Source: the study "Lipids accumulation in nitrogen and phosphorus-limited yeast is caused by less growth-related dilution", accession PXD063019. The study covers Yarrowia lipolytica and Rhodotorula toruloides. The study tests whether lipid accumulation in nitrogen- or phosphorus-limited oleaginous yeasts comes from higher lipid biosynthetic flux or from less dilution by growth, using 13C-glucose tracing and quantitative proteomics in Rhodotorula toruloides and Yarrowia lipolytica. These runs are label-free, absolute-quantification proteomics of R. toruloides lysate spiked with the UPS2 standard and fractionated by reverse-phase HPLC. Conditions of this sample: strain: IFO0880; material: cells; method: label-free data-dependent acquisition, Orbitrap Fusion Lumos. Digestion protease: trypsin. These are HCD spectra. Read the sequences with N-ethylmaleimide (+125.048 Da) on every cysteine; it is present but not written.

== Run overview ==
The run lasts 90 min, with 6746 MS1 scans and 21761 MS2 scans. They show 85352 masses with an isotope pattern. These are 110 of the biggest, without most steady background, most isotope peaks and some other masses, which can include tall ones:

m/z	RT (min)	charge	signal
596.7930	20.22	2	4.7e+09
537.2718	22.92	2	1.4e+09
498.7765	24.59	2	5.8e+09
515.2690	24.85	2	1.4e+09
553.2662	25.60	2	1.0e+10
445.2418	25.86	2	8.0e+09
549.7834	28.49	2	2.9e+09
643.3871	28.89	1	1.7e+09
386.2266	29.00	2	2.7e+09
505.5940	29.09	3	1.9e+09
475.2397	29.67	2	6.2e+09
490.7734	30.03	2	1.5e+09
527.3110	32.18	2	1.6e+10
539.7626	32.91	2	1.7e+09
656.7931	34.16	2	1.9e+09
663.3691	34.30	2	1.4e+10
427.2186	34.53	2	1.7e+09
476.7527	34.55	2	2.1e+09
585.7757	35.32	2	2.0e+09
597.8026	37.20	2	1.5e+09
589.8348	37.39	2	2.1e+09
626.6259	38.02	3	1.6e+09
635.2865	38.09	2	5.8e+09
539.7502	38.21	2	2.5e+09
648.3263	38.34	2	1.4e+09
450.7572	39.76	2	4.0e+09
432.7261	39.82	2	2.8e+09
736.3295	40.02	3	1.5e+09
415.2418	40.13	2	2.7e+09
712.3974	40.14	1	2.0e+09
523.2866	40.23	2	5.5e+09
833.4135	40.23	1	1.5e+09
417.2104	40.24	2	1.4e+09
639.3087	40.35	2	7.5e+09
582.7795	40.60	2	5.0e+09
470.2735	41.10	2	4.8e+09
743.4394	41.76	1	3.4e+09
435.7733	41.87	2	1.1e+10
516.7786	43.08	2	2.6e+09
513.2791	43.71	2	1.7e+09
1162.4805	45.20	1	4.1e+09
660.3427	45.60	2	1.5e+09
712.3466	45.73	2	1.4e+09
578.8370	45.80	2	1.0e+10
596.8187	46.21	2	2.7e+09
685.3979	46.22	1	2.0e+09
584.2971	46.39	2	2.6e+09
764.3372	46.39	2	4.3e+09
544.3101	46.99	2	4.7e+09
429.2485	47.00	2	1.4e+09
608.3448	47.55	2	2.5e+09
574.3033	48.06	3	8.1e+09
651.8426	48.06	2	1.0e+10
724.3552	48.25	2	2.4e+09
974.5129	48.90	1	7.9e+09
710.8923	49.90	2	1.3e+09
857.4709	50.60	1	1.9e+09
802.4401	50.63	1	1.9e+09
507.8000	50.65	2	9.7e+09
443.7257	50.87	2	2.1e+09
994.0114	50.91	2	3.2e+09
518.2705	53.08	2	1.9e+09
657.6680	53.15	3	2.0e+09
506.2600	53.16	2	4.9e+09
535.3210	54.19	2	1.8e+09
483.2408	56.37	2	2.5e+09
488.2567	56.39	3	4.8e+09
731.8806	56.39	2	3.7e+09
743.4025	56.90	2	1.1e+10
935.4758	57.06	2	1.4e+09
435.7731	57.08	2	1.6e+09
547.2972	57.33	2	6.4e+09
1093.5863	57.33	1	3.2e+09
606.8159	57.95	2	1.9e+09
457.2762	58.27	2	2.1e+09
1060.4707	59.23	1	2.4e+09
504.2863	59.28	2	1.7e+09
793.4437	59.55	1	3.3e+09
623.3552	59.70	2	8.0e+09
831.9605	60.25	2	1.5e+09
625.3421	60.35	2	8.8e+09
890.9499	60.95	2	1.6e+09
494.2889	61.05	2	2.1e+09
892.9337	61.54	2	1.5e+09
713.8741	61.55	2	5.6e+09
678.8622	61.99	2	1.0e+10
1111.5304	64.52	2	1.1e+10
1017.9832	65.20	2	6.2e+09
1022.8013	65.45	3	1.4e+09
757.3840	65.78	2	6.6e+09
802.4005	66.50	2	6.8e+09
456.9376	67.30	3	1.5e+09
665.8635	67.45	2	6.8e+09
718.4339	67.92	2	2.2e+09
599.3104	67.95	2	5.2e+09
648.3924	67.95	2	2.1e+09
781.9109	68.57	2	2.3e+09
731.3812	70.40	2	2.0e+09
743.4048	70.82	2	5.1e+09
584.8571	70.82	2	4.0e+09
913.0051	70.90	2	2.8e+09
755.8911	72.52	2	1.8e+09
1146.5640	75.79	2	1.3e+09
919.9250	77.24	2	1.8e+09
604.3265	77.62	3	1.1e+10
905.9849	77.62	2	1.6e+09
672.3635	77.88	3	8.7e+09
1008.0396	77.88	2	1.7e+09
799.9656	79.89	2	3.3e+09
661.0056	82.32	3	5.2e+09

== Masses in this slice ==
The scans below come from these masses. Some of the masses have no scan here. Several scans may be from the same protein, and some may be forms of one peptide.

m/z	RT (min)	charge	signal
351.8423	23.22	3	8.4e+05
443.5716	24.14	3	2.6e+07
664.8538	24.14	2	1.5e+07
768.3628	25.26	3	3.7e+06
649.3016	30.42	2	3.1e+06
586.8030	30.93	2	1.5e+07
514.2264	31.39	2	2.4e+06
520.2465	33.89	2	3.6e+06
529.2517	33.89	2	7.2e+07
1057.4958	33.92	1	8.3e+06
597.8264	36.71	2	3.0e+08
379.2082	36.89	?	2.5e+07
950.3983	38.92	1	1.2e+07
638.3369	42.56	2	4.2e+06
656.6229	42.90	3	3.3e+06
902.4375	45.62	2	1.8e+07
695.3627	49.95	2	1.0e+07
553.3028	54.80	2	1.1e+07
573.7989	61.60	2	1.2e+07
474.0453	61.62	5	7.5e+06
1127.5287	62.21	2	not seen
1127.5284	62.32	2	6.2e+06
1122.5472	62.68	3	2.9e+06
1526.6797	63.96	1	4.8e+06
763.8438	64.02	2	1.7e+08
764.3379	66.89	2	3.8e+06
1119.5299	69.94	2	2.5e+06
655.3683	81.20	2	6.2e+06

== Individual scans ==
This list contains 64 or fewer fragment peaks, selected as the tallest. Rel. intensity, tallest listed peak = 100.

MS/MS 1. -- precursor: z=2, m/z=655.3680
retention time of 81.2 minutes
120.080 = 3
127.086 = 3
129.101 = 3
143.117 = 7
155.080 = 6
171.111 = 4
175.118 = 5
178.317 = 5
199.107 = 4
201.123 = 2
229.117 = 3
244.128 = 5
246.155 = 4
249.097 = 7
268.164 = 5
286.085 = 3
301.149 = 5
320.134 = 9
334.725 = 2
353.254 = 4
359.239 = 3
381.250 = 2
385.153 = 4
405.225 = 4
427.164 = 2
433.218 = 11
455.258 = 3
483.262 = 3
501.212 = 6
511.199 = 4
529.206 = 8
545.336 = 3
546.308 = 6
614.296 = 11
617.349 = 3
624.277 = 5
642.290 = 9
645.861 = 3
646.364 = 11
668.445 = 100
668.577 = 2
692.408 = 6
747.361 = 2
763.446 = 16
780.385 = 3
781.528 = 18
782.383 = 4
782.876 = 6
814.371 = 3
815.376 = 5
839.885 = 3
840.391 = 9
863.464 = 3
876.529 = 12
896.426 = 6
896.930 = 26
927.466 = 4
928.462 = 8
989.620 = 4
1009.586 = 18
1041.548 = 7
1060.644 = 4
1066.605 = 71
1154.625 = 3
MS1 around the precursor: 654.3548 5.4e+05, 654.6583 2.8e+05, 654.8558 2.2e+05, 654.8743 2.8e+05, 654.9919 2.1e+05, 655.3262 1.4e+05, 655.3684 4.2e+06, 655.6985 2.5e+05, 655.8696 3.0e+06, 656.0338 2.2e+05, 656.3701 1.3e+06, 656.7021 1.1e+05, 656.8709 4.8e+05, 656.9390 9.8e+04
Best match: SGVGCIPVLIAR (confidence 99%)
Peak annotations: y1 = 175.12 | y2 = 246.16 | y3 = 359.24 | y6 = 668.45 | y6++ = 334.73 | y7 = 781.53 | y8 = 1009.59 | y9 = 1066.61 | b3 = 244.13 | b4 = 301.15 | b5 = 529.21 | b6 = 642.29 | b5-H2O = 511.20 | b6-H2O = 624.28 | a5 = 501.21 | a6 = 614.30 | precursor-H2O++ = 646.36 | internal GC = 286.09 | internal VGC = 385.15

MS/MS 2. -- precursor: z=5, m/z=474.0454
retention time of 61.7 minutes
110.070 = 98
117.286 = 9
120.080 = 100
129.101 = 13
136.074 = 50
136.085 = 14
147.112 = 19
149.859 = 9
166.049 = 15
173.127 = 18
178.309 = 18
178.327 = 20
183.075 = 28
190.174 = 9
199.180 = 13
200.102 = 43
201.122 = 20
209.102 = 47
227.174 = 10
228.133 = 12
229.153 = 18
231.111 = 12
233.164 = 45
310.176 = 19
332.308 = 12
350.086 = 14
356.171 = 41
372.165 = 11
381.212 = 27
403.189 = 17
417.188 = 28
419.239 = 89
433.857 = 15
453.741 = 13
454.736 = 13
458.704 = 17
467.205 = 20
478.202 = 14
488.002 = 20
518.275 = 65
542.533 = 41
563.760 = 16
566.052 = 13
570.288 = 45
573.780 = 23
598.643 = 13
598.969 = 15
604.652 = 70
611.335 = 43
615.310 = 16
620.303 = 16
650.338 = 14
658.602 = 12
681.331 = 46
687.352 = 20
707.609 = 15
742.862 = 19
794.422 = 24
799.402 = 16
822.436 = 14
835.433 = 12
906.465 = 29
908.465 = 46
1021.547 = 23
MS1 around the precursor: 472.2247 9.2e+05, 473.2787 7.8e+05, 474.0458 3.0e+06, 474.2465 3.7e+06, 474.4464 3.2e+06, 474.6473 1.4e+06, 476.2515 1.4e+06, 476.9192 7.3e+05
Best match: AQFAHPAGDHLSLLNLYHAYK (confidence 99%)
Peak annotations: y1 = 147.11 | y2 = 310.18 | y3 = 381.21 | y4 = 518.28 | y5 = 681.33 | y6 = 794.42 | y7 = 908.47 | y7++ = 454.74 | y8 = 1021.55 | y10++ = 611.34 | y14++ = 822.44 | y16++ = 906.47 | y16+++ = 604.65 | y17+++ = 650.34 | b2 = 200.10 | y1-H2O = 129.10 | b2-NH3 = 183.08 | internal LS-CO = 173.13 | internal LL-CO = 199.18 | internal LS = 201.12 | internal AH = 209.10 | internal LL = 227.17 | internal LN = 228.13 | internal FAH = 356.17 | internal YHA = 372.17 | internal PAGDH = 478.20 | Imm-H = 110.07 | Imm-F = 120.08 | Imm-Y = 136.07

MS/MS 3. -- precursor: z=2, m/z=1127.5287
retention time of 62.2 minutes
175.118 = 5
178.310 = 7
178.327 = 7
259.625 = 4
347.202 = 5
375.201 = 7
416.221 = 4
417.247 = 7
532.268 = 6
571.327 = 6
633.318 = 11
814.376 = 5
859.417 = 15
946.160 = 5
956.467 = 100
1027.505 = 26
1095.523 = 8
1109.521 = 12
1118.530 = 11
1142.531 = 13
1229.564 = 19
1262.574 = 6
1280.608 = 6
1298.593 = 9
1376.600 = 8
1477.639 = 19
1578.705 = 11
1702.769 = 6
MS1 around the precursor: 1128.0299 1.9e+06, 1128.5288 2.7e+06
Best match: LFGGLTSTTM[+15.9949]SDAPPETDIER (confidence 99%)
Peak annotations: y1 = 175.12 | y3 = 417.25 | y4 = 532.27 | y5 = 633.32 | y7 = 859.42 | y8 = 956.47 | y9 = 1027.51 | y10 = 1142.53 | y11 = 1229.56 | y12 = 1376.60 | y13 = 1477.64 | y14 = 1578.71 | b4 = 375.20 | b13 = 1298.59 | y16-CH4SO = 1702.77 | b6-H2O = 571.33 | precursor-H2O++ = 1118.53

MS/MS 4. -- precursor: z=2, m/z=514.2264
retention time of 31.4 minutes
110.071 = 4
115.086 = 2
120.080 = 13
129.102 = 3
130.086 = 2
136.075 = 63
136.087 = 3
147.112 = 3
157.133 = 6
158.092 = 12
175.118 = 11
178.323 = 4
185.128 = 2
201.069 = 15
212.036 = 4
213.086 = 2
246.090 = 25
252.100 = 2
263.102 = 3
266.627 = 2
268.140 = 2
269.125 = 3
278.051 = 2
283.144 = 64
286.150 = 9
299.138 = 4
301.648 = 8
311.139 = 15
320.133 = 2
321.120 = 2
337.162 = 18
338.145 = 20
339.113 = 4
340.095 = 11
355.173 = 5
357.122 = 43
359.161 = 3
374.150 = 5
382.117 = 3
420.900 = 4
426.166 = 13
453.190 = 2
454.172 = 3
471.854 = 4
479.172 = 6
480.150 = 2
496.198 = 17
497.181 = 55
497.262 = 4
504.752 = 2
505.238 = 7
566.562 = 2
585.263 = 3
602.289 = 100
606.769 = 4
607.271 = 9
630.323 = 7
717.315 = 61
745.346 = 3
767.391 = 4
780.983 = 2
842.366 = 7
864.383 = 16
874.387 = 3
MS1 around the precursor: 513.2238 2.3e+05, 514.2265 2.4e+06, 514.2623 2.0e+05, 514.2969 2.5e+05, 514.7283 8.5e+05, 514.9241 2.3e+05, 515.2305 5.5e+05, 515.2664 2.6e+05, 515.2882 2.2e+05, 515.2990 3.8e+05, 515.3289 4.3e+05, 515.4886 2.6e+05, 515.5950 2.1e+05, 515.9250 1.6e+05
Best match: YFDPTNDR (confidence 98%)
Peak annotations: y1 = 175.12 | y4 = 505.24 | y5 = 602.29 | y5++ = 301.65 | y6 = 717.32 | y6++ = 359.16 | y7 = 864.38 | b2 = 311.14 | b3 = 426.17 | y1-NH3 = 158.09 | y5-NH3 = 585.26 | a2 = 283.14 | internal DP = 213.09 | internal FD = 263.10 | Imm-F = 120.08 | Imm-Y = 136.08

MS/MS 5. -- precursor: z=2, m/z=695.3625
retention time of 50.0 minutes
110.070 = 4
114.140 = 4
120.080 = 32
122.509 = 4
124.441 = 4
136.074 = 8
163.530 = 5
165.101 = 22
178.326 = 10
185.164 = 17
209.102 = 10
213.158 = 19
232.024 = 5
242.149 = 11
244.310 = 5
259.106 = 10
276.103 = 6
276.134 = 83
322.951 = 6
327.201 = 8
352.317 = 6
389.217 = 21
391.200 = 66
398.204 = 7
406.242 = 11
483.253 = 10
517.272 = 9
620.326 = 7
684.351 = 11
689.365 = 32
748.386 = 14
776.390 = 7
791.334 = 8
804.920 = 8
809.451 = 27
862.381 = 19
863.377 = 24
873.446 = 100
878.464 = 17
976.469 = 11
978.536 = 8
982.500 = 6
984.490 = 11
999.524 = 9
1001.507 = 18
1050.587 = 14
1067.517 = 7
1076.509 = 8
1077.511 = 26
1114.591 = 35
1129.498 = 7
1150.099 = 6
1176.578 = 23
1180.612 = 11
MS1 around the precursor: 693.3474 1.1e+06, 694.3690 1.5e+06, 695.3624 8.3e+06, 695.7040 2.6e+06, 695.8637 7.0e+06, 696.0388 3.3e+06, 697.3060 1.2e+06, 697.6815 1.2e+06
Best match: FQLQPTNGIPM[+15.9949]K (confidence 85%)
Peak annotations: y3 = 391.20 | y7 = 776.39 | y8 = 873.45 | y9 = 1001.51 | y10 = 1114.59 | b2 = 276.13 | b3 = 389.22 | b4 = 517.27 | b9 = 999.52 | y3-CH4SO = 327.20 | y8-CH4SO = 809.45 | y10-CH4SO = 1050.59 | b2-NH3 = 259.11 | b9-NH3 = 982.50 | internal QL = 242.15 | internal PTNGI = 483.25 | Imm-F = 120.08

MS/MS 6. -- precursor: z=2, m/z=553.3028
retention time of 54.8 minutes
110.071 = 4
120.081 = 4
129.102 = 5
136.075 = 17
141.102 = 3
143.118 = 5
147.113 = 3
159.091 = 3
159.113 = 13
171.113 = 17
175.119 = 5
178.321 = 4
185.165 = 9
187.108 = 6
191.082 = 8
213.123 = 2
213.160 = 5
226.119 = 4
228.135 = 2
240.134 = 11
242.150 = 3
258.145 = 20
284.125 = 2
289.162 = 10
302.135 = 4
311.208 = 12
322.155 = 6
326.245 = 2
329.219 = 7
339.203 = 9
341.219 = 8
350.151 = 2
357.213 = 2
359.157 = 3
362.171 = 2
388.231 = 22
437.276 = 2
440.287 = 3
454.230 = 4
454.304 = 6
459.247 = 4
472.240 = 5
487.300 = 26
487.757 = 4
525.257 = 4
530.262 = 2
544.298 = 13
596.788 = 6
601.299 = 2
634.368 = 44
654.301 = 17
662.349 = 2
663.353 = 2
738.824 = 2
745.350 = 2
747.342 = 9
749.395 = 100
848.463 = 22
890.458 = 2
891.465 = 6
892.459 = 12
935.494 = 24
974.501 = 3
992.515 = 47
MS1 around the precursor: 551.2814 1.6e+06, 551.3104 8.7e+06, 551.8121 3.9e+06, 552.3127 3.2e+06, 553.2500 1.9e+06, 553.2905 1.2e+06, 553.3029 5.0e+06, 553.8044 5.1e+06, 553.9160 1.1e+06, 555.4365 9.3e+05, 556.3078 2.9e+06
Best match: LGSVDFVVNR (confidence 99%)
Peak annotations: y1 = 175.12 | y2 = 289.16 | y3 = 388.23 | y4 = 487.30 | y5 = 634.37 | y6 = 749.40 | y7 = 848.46 | y8 = 935.49 | y9 = 992.52 | b2 = 171.11 | b3 = 258.15 | b4 = 357.21 | b5 = 472.24 | y8-H2O++ = 459.25 | y9-H2O = 974.50 | y9-H2O++ = 487.76 | b3-H2O = 240.13 | b4-H2O = 339.20 | b5-H2O = 454.23 | b6-H2O = 601.30 | a2 = 143.12 | a4 = 329.22 | precursor-H2O++ = 544.30 | internal SV-CO = 159.11 | internal SV = 187.11 | internal SVD-H2O = 284.13 | internal SVD = 302.14 | internal GSVD = 359.16 | internal VDF = 362.17 | Imm-F = 120.08

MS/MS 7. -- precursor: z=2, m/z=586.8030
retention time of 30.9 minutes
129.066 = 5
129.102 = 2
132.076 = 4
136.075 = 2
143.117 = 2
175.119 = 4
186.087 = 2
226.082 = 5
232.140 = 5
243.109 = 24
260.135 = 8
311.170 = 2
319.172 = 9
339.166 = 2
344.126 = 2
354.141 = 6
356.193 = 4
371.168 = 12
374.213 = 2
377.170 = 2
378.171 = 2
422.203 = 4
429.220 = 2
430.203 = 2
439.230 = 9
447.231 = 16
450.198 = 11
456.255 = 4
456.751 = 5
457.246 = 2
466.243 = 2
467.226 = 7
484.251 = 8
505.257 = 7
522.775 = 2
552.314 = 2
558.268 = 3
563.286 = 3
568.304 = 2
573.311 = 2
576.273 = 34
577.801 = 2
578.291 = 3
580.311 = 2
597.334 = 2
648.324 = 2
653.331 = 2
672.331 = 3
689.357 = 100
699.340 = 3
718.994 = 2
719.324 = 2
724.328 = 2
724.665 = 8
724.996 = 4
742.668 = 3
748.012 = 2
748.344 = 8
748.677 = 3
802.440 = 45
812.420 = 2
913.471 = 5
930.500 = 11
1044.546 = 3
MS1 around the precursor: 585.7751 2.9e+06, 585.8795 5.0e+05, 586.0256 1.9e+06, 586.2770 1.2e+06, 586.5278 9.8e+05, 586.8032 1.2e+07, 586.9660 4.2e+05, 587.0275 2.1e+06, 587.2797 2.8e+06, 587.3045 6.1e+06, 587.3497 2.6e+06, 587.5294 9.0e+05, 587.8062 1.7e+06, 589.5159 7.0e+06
Best match: GANQILEQSGR (confidence 99%)
Peak annotations: y1 = 175.12 | y2 = 232.14 | y3 = 319.17 | y4 = 447.23 | y5 = 576.27 | y6 = 689.36 | y7 = 802.44 | y8 = 930.50 | y9 = 1044.55 | y9++ = 522.78 | b2 = 129.07 | b3 = 243.11 | b4 = 371.17 | b5 = 484.25 | b6 = 597.33 | y4-H2O = 429.22 | y4-NH3 = 430.20 | y5-H2O = 558.27 | y6-NH3 = 672.33 | y8-NH3 = 913.47 | y8-H2O++ = 456.75 | b3-NH3 = 226.08 | b4-NH3 = 354.14 | b5-H2O = 466.24 | b5-NH3 = 467.23 | b6-NH3 = 580.31 | a5 = 456.26 | precursor-H2O++ = 577.80 | precursor-NH3++ = 578.29 | internal AN = 186.09 | internal NQI = 356.19

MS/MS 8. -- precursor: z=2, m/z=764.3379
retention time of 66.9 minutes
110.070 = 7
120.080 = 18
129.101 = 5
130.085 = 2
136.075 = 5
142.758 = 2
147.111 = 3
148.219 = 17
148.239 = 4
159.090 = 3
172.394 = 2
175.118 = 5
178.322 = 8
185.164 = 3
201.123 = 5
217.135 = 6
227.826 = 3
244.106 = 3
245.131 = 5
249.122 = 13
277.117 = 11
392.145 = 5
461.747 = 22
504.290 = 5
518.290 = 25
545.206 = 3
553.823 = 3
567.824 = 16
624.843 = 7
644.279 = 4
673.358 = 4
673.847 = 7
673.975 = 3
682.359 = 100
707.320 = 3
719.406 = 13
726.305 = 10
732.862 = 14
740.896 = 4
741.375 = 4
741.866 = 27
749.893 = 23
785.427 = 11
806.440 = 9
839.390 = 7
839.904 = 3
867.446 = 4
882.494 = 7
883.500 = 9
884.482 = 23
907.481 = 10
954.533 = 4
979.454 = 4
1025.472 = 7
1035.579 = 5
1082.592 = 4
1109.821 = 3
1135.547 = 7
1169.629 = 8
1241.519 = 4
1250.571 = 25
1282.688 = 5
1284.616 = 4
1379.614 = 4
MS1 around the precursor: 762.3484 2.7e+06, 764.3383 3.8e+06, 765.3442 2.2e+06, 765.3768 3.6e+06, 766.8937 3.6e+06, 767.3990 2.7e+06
Best match: FEDCTSPNTFLK selected as M+1 (confidence 90%)
Peak annotations: y1 = 147.11 | y6 = 719.41 | y7 = 806.44 | y8 = 907.48 | y9 = 1135.55 | y10 = 1250.57 | y11 = 1379.61 | b2 = 277.12 | b3 = 392.15 | y1-H2O = 129.10 | y1-NH3 = 130.09 | a2 = 249.12 | Imm-F = 120.08

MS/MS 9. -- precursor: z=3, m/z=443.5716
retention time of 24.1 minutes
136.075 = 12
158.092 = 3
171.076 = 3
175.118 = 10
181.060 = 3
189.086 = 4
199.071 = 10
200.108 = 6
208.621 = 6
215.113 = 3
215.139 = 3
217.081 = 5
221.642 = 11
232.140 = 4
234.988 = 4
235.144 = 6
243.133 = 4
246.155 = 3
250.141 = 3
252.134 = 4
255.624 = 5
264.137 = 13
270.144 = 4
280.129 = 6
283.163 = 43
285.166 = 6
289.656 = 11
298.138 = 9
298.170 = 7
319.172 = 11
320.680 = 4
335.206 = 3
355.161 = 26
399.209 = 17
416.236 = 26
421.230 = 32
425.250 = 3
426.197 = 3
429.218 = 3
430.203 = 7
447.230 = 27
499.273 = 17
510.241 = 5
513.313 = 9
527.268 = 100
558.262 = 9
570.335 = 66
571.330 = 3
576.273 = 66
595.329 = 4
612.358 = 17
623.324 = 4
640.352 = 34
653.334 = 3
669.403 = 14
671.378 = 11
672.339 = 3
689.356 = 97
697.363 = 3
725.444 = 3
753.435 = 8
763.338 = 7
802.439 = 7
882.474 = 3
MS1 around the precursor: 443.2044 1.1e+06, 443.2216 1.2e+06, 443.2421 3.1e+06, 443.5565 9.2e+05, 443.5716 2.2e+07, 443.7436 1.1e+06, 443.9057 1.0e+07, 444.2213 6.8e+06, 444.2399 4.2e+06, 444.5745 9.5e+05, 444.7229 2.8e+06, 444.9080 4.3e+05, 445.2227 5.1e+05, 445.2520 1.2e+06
Relative to scan 7, this peptide measures about 156.10 Da heavier. Shared peaks include scan 7's y1, y2, y3, y4, y5, y6 and y7. Moved by the same mass: scan 7's b2 to 285.17 (b3 here), b3 to 399.21 (b4 here), b4 to 527.27 (b5 here), b5 to 640.35 (b6 here), b6 to 753.44 (b7 here).
Best match: RGANQILEQSGR (confidence 99%)
Peak annotations: y1 = 175.12 | y2 = 232.14 | y3 = 319.17 | y4 = 447.23 | y5 = 576.27 | y6 = 689.36 | y7 = 802.44 | b3 = 285.17 | b4 = 399.21 | b4++ = 200.11 | b5 = 527.27 | b5++ = 264.14 | b6 = 640.35 | b6++ = 320.68 | b7 = 753.44 | b8 = 882.47 | y1-NH3 = 158.09 | y2-NH3 = 215.11 | y4-H2O = 429.22 | y4-NH3 = 430.20 | y5-H2O = 558.26 | y5-NH3++ = 280.13 | b5-NH3 = 510.24 | b5-NH3++ = 255.62 | b6-NH3 = 623.32 | a5 = 499.27 | a6 = 612.36 | a7 = 725.44 | internal LE-CO = 215.14 | internal LE = 243.13

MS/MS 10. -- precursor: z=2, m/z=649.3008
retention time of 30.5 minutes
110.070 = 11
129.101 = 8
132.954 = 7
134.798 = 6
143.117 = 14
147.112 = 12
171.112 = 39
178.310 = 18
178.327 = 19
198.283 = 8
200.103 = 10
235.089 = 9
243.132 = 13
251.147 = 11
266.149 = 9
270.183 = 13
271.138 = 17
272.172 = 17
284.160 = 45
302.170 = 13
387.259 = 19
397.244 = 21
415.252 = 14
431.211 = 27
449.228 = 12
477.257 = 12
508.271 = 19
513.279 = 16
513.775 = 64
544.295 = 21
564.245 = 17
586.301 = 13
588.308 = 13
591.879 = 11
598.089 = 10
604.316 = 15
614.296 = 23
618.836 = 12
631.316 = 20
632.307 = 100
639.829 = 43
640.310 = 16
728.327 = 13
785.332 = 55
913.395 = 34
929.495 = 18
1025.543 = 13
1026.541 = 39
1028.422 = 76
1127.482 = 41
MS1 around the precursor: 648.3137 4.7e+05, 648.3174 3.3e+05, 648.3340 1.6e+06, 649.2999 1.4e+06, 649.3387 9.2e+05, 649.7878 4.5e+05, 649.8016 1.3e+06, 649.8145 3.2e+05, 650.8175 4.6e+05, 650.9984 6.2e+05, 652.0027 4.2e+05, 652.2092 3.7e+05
Best match: VAVDQGNCNPR (confidence 99%)
Peak annotations: y2 = 272.17 | y5 = 728.33 | y6 = 785.33 | y7 = 913.40 | y8 = 1028.42 | y9 = 1127.48 | y9++ = 564.25 | b2 = 171.11 | b3 = 270.18 | a2 = 143.12

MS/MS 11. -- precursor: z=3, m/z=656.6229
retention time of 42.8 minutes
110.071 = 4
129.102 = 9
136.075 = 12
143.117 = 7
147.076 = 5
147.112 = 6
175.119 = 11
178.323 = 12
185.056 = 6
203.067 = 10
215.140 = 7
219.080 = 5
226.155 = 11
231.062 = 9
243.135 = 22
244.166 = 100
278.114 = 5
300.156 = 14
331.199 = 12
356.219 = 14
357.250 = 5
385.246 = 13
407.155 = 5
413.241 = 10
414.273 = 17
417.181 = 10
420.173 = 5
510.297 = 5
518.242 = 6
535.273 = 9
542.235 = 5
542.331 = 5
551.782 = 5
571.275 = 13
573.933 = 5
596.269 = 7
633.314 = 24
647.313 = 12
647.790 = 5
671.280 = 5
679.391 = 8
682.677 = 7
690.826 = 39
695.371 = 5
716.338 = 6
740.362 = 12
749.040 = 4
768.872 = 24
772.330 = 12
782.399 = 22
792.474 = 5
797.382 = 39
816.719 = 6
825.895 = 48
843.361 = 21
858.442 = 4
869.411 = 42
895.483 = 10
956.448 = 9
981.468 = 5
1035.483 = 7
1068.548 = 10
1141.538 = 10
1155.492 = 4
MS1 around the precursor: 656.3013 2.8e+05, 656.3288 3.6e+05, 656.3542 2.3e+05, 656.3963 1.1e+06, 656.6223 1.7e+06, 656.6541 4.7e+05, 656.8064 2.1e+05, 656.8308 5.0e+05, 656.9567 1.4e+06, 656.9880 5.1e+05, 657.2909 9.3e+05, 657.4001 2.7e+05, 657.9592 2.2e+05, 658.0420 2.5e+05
Best match: DDSGGGVDYSEPERELSR (confidence 99%)
Peak annotations: y1 = 175.12 | y9++ = 551.78 | y10++ = 633.31 | y11++ = 690.83 | y12++ = 740.36 | y13++ = 768.87 | y14++ = 797.38 | y15++ = 825.90 | y16++ = 869.41 | b2 = 231.06 | a2 = 203.07 | Imm-Y = 136.08

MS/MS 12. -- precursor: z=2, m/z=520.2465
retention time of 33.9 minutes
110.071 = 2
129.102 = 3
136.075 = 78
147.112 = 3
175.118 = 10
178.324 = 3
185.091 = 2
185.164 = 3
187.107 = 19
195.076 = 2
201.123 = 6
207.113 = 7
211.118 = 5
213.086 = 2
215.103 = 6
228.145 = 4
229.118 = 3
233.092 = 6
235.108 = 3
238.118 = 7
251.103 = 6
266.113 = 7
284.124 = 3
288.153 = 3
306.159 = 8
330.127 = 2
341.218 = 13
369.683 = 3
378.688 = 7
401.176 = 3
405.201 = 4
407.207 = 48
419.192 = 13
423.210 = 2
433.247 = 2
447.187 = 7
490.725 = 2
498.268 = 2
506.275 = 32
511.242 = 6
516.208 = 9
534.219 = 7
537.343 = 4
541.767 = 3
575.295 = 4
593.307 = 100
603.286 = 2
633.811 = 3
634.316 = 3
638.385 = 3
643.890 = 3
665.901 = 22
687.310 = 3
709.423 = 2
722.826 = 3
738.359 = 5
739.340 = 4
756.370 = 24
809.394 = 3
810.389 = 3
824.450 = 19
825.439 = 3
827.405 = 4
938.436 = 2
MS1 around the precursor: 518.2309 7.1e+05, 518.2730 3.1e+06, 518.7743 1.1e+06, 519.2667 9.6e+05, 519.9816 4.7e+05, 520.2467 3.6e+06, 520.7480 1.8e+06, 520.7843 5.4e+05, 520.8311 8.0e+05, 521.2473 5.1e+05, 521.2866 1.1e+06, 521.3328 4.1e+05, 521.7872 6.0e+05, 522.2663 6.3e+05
Best match: [-18.0106]-ETAYSVTMR (confidence 75%)
Peak annotations: y1 = 175.12 | y2 = 306.16 | y3 = 407.21 | y4 = 506.28 | y5 = 593.31 | y6 = 756.37 | y6++ = 378.69 | y7 = 827.41 | b2 = 213.09 | b3 = 284.12 | b4 = 447.19 | b5 = 534.22 | y5-H2O = 575.30 | y5-H2O++ = 288.15 | y6-H2O = 738.36 | y6-NH3 = 739.34 | y6-H2O++ = 369.68 | y7-H2O = 809.39 | y7-H2O++ = 405.20 | b2-H2O = 195.08 | b3-H2O = 266.11 | b5-H2O = 516.21 | a2 = 185.09 | a4 = 419.19 | precursor-H2O++ = 511.24 | internal SV = 187.11 | internal VT = 201.12 | internal AY-CO = 207.11 | internal YS-H2O = 233.09 | internal AY = 235.11 | internal YS = 251.10 | Imm-Y = 136.08

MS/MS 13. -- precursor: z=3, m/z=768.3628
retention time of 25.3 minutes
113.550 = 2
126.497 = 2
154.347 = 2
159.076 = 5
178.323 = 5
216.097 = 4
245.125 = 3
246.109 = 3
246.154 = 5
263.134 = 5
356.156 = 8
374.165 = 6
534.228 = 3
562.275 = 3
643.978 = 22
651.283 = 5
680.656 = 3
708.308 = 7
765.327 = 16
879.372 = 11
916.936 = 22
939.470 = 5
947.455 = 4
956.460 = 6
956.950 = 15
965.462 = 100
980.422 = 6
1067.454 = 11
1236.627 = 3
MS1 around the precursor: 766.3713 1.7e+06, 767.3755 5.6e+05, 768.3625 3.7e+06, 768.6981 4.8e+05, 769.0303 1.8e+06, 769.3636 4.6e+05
Best match: TGSQPPSRQPSISTNGGGGGSMSR (confidence 99%)
Peak annotations: y7 = 651.28 | y8 = 708.31 | y9 = 765.33 | y10 = 879.37 | y11 = 980.42 | y12 = 1067.45 | y12++ = 534.23 | y19++ = 916.94 | y20++ = 965.46 | b2 = 159.08 | b3 = 246.11 | b4 = 374.17 | b9 = 939.47 | b11++ = 562.28 | b12 = 1236.63 | y2-NH3 = 245.13 | y20-H2O++ = 956.46 | y20-NH3++ = 956.95 | b4-H2O = 356.16 | internal SQ = 216.10

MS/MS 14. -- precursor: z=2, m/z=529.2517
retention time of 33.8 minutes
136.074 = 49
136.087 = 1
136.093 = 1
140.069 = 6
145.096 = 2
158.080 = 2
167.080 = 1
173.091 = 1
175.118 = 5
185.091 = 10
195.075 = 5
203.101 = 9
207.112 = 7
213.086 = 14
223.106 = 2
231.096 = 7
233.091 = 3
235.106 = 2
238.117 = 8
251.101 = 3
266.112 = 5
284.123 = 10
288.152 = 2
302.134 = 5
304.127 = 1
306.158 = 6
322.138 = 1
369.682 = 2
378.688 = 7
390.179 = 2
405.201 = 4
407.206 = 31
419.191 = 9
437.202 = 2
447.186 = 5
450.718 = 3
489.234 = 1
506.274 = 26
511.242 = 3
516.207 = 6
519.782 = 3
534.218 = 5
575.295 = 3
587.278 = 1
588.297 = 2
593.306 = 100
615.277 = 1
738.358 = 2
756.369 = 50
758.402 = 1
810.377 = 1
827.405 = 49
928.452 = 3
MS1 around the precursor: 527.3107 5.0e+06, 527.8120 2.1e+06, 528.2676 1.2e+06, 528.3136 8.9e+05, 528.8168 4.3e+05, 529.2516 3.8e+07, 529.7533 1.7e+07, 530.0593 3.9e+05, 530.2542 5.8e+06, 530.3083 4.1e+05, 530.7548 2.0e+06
Best match: ETAYSVTMR (confidence 99%)
Peak annotations: y1 = 175.12 | y2 = 306.16 | y3 = 407.21 | y4 = 506.27 | y5 = 593.31 | y6 = 756.37 | y6++ = 378.69 | y7 = 827.41 | y8 = 928.45 | b2 = 231.10 | b3 = 302.13 | y3-NH3 = 390.18 | y5-H2O = 575.30 | y5-H2O++ = 288.15 | y6-H2O = 738.36 | y6-H2O++ = 369.68 | y7-NH3 = 810.38 | y7-H2O++ = 405.20 | b2-H2O = 213.09 | b3-H2O = 284.12 | b4-H2O = 447.19 | b5-H2O = 534.22 | a2 = 203.10 | internal TA-CO = 145.10 | internal TA = 173.09 | internal AY-CO = 207.11 | internal YS-CO = 223.11 | internal YS-H2O = 233.09 | internal AY = 235.11 | internal YS = 251.10 | internal AYS-H2O = 304.13 | internal AYS = 322.14 | internal SVTM = 419.19 | Imm-Y = 136.07

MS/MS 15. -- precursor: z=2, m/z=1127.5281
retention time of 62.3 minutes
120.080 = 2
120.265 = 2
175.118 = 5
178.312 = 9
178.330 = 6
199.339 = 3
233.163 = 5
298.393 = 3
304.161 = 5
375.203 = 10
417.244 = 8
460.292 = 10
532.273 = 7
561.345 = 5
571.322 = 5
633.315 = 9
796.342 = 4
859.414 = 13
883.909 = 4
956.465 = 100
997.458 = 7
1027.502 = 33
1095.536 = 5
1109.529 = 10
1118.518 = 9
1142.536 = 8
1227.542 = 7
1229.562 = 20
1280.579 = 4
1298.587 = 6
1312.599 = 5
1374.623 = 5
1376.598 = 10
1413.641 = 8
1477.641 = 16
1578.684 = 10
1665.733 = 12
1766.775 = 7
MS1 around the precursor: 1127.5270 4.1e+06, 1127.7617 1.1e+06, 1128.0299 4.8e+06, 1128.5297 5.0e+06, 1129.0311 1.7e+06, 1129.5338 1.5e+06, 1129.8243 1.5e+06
The same precursor as scan 3 and at about the same time. The peaks in common include scan 3's y7, y8, y9, y10, y11, y12, y13 and y14.
Best match: LFGGLTSTTM[+15.9949]SDAPPETDIER (confidence 99%)
Peak annotations: y1 = 175.12 | y2 = 304.16 | y3 = 417.24 | y4 = 532.27 | y5 = 633.32 | y7 = 859.41 | y8 = 956.47 | y9 = 1027.50 | y10 = 1142.54 | y11 = 1229.56 | y12 = 1376.60 | y13 = 1477.64 | y14 = 1578.68 | y15 = 1665.73 | y16 = 1766.78 | y19++ = 997.46 | b4 = 375.20 | b12 = 1227.54 | b13 = 1298.59 | y12-CH4SO = 1312.60 | y13-CH4SO = 1413.64 | b6-H2O = 571.32 | b13-H2O = 1280.58 | a2 = 233.16 | precursor-CH4SO++ = 1095.54 | precursor-H2O++ = 1118.52 | Imm-F = 120.08

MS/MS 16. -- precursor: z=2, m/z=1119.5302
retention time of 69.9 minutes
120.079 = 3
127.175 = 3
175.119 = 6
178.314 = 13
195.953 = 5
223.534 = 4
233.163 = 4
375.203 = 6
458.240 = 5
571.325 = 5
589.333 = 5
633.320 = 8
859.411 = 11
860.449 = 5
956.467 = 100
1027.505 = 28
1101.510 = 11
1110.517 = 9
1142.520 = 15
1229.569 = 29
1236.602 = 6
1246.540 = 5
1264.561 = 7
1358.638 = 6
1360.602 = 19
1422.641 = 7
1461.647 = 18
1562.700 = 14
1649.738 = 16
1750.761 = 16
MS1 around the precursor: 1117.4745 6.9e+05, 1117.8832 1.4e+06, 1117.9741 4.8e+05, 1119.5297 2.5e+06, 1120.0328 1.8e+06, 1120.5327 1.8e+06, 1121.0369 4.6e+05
Against scan 15, this peptide measures about 16.00 Da lighter. The peaks in common include that scan's b4, y1, y5, y7, y8, y9 and y11. Shifted by that mass: scan 15's y12 to 1360.60, y13 to 1461.65, y14 to 1562.70, y15 to 1649.74.
Best match: LFGGLTSTTMSDAPPETDIER (confidence 99%)
Peak annotations: y1 = 175.12 | y5 = 633.32 | y7 = 859.41 | y8 = 956.47 | y9 = 1027.51 | y11 = 1229.57 | y12 = 1360.60 | y13 = 1461.65 | y14 = 1562.70 | y15 = 1649.74 | b4 = 375.20 | b6 = 589.33 | b6-H2O = 571.33 | b9-H2O = 860.45 | a2 = 233.16 | precursor-H2O++ = 1110.52 | Imm-F = 120.08

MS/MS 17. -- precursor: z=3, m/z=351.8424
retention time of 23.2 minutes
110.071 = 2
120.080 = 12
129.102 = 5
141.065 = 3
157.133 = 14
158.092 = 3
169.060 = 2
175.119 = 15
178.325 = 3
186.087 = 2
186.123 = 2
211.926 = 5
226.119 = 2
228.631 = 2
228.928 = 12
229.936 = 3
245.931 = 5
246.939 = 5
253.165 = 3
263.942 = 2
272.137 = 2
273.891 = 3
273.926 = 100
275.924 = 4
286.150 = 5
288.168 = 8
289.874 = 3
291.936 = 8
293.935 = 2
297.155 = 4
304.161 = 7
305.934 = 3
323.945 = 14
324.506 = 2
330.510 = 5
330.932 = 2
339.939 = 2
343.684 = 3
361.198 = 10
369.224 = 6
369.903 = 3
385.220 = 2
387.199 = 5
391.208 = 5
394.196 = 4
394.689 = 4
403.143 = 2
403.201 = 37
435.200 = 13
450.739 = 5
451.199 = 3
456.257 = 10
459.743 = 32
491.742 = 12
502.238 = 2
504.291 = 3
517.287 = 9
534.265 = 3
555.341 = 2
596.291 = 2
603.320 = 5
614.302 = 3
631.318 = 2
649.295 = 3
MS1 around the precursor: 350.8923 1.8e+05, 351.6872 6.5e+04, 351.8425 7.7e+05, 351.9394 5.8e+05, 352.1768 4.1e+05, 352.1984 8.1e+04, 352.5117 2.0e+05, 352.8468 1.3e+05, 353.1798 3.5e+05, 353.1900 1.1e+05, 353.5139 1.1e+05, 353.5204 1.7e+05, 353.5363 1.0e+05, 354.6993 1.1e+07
Best match: AIRDFM[+15.9949]ER (confidence 99%)
Peak annotations: y1 = 175.12 | y2 = 304.16 | y3 = 451.20 | y6++ = 435.20 | y7++ = 491.74 | b4 = 456.26 | b4++ = 228.63 | b5 = 603.32 | y1-NH3 = 158.09 | y2-H2O = 286.15 | y3-CH4SO = 387.20 | y4-CH4SO = 534.27 | y5-CH4SO = 649.30 | y6-CH4SO++ = 403.20 | y7-CH4SO++ = 459.74 | a2 = 157.13 | precursor-CH4SO+++ = 330.51 | internal IRD = 385.22 | Imm-F = 120.08

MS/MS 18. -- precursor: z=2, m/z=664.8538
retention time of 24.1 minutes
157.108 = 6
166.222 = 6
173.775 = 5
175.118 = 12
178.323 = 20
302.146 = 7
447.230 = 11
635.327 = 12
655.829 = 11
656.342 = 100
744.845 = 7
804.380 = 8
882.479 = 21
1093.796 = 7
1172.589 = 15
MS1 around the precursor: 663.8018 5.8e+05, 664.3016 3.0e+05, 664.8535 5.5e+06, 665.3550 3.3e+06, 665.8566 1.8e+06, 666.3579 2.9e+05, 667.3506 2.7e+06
Same neutral mass as scan 9, at another charge and at about the same time. Recurring here: that scan's b8, y1 and y4.
Best match: RGANQILEQSGR (confidence 90%)
Peak annotations: y1 = 175.12 | y4 = 447.23 | y11 = 1172.59 | b8 = 882.48 | y1-H2O = 157.11 | y3-NH3 = 302.15 | precursor-NH3++ = 656.34

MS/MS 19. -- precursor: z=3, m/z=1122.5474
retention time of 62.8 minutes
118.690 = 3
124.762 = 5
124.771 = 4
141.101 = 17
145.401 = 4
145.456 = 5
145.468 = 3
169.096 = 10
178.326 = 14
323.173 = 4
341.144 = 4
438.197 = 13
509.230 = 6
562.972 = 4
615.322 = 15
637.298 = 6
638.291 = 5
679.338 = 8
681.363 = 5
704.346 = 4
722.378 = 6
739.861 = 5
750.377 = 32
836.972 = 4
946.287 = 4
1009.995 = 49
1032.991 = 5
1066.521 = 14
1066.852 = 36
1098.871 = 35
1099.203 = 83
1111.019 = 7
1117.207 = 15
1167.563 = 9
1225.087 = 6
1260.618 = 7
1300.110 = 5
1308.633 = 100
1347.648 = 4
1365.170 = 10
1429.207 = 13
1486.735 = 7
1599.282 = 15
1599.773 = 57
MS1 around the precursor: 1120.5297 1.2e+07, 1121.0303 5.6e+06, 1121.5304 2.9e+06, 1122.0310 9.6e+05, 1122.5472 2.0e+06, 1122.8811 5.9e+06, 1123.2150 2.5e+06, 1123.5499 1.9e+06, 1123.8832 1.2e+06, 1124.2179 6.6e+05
Best match: APPQDQLPANLSDPITSAASSRYPSADQQPSR (confidence 90%)
Peak annotations: y5 = 615.32 | y13++ = 739.86 | y19++ = 1010.00 | y21++ = 1111.02 | y22++ = 1167.56 | y25++ = 1308.63 | y26++ = 1365.17 | y27++ = 1429.21 | y28++ = 1486.74 | y30++ = 1599.28 | y30+++ = 1066.52 | y31+++ = 1098.87 | b2 = 169.10 | b5 = 509.23 | b6 = 637.30 | b7 = 750.38 | b13 = 1347.65 | y25-NH3++ = 1300.11 | a2 = 141.10 | a7 = 722.38 | internal PPQ = 323.17 | internal PQD = 341.14 | internal PPQD = 438.20 | internal PPQDQL = 679.34 | y30+++ M+1 = 1066.85 | y31+++ M+1 = 1099.20

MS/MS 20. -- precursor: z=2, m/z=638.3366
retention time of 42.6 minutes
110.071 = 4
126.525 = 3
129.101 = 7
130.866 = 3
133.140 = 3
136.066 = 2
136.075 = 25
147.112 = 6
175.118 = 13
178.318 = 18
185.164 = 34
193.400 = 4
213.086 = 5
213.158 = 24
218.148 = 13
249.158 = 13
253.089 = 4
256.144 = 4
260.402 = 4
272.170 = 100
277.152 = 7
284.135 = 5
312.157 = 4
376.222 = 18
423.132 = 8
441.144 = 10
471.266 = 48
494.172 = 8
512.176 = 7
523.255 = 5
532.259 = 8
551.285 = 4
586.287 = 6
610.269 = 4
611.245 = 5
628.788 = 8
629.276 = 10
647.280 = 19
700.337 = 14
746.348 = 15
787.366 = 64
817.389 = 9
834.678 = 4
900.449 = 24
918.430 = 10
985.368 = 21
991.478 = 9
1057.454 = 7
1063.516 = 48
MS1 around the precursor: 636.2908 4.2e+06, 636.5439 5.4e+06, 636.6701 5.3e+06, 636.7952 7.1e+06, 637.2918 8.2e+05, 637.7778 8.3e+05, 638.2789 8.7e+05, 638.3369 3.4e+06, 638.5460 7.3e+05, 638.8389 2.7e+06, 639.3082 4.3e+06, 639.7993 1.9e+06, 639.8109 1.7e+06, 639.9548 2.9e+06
Best match: LVYLSNDPAQR (confidence 99%)
Peak annotations: y1 = 175.12 | y4 = 471.27 | y5 = 586.29 | y6 = 700.34 | y7 = 787.37 | y8 = 900.45 | y9 = 1063.52 | y9++ = 532.26 | b2 = 213.16 | b3 = 376.22 | y9-H2O++ = 523.26 | a2 = 185.16 | internal DP = 213.09 | internal YL-CO = 249.16 | internal YL = 277.15 | Imm-Y = 136.08

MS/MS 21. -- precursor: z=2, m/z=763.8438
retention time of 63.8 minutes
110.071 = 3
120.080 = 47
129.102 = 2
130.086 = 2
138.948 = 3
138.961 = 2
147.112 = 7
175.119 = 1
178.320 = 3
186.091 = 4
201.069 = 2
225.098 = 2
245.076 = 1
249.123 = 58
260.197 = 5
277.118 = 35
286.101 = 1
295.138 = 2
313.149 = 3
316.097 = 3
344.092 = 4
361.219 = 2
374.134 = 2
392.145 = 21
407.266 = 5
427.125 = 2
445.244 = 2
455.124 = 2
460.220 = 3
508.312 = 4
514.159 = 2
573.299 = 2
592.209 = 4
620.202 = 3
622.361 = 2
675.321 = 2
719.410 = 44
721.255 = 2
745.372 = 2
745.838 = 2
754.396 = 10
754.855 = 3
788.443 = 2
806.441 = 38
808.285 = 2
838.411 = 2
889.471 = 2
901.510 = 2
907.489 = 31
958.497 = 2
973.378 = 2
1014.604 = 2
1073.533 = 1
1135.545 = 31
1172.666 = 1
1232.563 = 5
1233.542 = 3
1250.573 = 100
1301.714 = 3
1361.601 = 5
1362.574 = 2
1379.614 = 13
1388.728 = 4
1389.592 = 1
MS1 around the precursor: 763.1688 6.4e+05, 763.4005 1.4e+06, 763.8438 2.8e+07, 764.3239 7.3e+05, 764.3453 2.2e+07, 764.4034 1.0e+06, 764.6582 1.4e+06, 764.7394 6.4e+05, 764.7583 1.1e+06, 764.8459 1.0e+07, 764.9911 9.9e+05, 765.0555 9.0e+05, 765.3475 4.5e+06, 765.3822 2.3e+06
Best match: FEDCTSPNTFLK (confidence 99%)
Peak annotations: y1 = 147.11 | y2 = 260.20 | y3 = 407.27 | y4 = 508.31 | y5 = 622.36 | y6 = 719.41 | y7 = 806.44 | y8 = 907.49 | y9 = 1135.55 | y10 = 1250.57 | y11 = 1379.61 | b2 = 277.12 | b3 = 392.15 | b4 = 620.20 | b5 = 721.26 | b6 = 808.29 | y1-H2O = 129.10 | y1-NH3 = 130.09 | y8-H2O = 889.47 | y8-H2O++ = 445.24 | y10-H2O = 1232.56 | y10-NH3 = 1233.54 | y11-H2O = 1361.60 | b3-H2O = 374.13 | b11-H2O = 1362.57 | a2 = 249.12 | a4 = 592.21 | internal ED = 245.08 | internal PNT-H2O = 295.14 | internal PNT = 313.15 | internal DC-CO = 316.10 | internal DC = 344.09 | internal PNTF = 460.22 | internal PNTFL = 573.30 | Imm-F = 120.08

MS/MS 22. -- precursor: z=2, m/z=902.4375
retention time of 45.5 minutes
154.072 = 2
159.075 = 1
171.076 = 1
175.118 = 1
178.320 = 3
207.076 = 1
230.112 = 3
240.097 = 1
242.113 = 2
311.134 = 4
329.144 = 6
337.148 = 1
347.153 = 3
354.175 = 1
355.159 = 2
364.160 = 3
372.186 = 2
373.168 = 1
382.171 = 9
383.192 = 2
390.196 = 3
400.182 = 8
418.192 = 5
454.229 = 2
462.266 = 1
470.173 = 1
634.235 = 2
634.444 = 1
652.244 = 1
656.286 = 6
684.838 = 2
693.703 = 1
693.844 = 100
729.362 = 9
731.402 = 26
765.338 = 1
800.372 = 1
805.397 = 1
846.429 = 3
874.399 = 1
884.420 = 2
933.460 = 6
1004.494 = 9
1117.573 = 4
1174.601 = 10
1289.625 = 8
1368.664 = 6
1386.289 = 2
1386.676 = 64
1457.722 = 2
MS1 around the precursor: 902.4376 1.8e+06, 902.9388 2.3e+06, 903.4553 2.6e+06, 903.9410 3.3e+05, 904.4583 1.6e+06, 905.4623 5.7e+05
Best match: ASSTAPN[+0.9840]GLASDPATSLSR (confidence 99%)
Peak annotations: y1 = 175.12 | y4 = 462.27 | y7 = 731.40 | y8 = 846.43 | y9 = 933.46 | y10 = 1004.49 | y11 = 1117.57 | y12 = 1174.60 | y13 = 1289.63 | y14 = 1386.68 | y14++ = 693.84 | y15 = 1457.72 | y15++ = 729.36 | b2 = 159.08 | b4 = 347.15 | b5 = 418.19 | b9 = 800.37 | y14-H2O = 1368.66 | y14-H2O++ = 684.84 | b4-H2O = 329.14 | b5-H2O = 400.18 | a5 = 390.20 | internal PN[+0.9840]GL = 383.19 | internal PN[+0.9840]GLA = 454.23

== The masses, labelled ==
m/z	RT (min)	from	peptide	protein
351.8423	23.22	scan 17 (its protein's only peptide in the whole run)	AIRDFM[+15.9949]ER	NADP-dependent oxidoreductase domain-containing protein (A0A2T0AB09) (rests on one peptide)
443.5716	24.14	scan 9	RGANQILEQSGR	Uncharacterized protein (A0A0K3C6B4)
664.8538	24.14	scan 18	RGANQILEQSGR	Uncharacterized protein (A0A0K3C6B4)
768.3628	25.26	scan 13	TGSQPPSRQPSISTNGGGGGSMSR	non-specific serine/threonine protein kinase (A0A0K3CLD7)
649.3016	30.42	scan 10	VAVDQGNCNPR	Protein transporter SEC24 (A0A0K3CIY3)
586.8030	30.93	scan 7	GANQILEQSGR	Uncharacterized protein (A0A0K3C6B4)
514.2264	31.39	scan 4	YFDPTNDR	RNA helicase (A0A2T0AD62)
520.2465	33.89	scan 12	[-18.0106]-ETAYSVTMR (uncertain)	Protein transporter SEC24 (A0A0K3CIY3), if the peptide is right
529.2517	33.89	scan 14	ETAYSVTMR	Protein transporter SEC24 (A0A0K3CIY3)
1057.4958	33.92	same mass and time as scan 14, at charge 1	ETAYSVTMR	Protein transporter SEC24 (A0A0K3CIY3)
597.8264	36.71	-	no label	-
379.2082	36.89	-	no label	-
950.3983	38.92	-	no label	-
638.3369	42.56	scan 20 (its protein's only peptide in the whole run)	LVYLSNDPAQR	Quinone oxidoreductase (A0A511K813) (rests on one peptide)
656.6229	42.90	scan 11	DDSGGGVDYSEPERELSR	Uncharacterized protein (A0A0K3C6B4)
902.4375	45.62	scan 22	ASSTAPN[+0.9840]GLASDPATSLSR	non-specific serine/threonine protein kinase (A0A0K3CLD7)
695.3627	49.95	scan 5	FQLQPTNGIPM[+15.9949]K	Mitochondrial import inner membrane translocase subunit TIM50 (A0A0K3CJ73)
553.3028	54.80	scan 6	LGSVDFVVNR	Protein transporter SEC24 (A0A0K3CIY3)
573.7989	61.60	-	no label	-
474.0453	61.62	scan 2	AQFAHPAGDHLSLLNLYHAYK	RNA helicase (A0A2T0AD62)
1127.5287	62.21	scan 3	LFGGLTSTTM[+15.9949]SDAPPETDIER	Mitochondrial import inner membrane translocase subunit TIM50 (A0A0K3CJ73)
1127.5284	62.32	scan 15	LFGGLTSTTM[+15.9949]SDAPPETDIER	Mitochondrial import inner membrane translocase subunit TIM50 (A0A0K3CJ73)
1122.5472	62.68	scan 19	APPQDQLPANLSDPITSAASSRYPSADQQPSR	Uncharacterized protein (A0A0K3C6B4)
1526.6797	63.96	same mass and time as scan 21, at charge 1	FEDCTSPNTFLK	RNA helicase (A0A2T0AD62)
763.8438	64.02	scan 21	FEDCTSPNTFLK	RNA helicase (A0A2T0AD62)
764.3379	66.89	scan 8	FEDCTSPNTFLK selected as M+1	RNA helicase (A0A2T0AD62)
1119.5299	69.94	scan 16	LFGGLTSTTMSDAPPETDIER	Mitochondrial import inner membrane translocase subunit TIM50 (A0A0K3CJ73)
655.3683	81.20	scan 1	SGVGCIPVLIAR	Protein transporter SEC24 (A0A0K3CIY3)

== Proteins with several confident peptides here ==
- Scans 1, 6, 10 and 14: 4 peptides of Protein transporter SEC24 (FGENESH: predicted gene_9.105, A0A0K3CIY3). These scans cover residues 262-272, 381-390, 662-670 and 966-977 of its 1034 residues. Scan 12 may belong here too.
- Scans 2, 4, 8 and 21: 3 peptides of RNA helicase (AAT19DRAFT_12967, A0A2T0AD62). These scans cover residues 171-182, 563-583 and 713-720 of its 825 residues.
- Scans 3, 5, 15 and 16: 2 peptides of Mitochondrial import inner membrane translocase subunit TIM50 (FGENESH: predicted gene_8.261, A0A0K3CJ73). These scans cover residues 368-379 and 458-478 of its 536 residues.
- Scans 7, 9, 11, 18 and 19: 4 peptides of Uncharacterized protein (FGENESH: predicted gene_1.249, A0A0K3C6B4). These scans cover residues 166-177, 232-249 and 262-293 of its 377 residues.
- Scans 13 and 22: 2 peptides of non-specific serine/threonine protein kinase (FGENESH: predicted gene_9.472, A0A0K3CLD7). These scans cover residues 461-479 and 487-510 of its 1627 residues.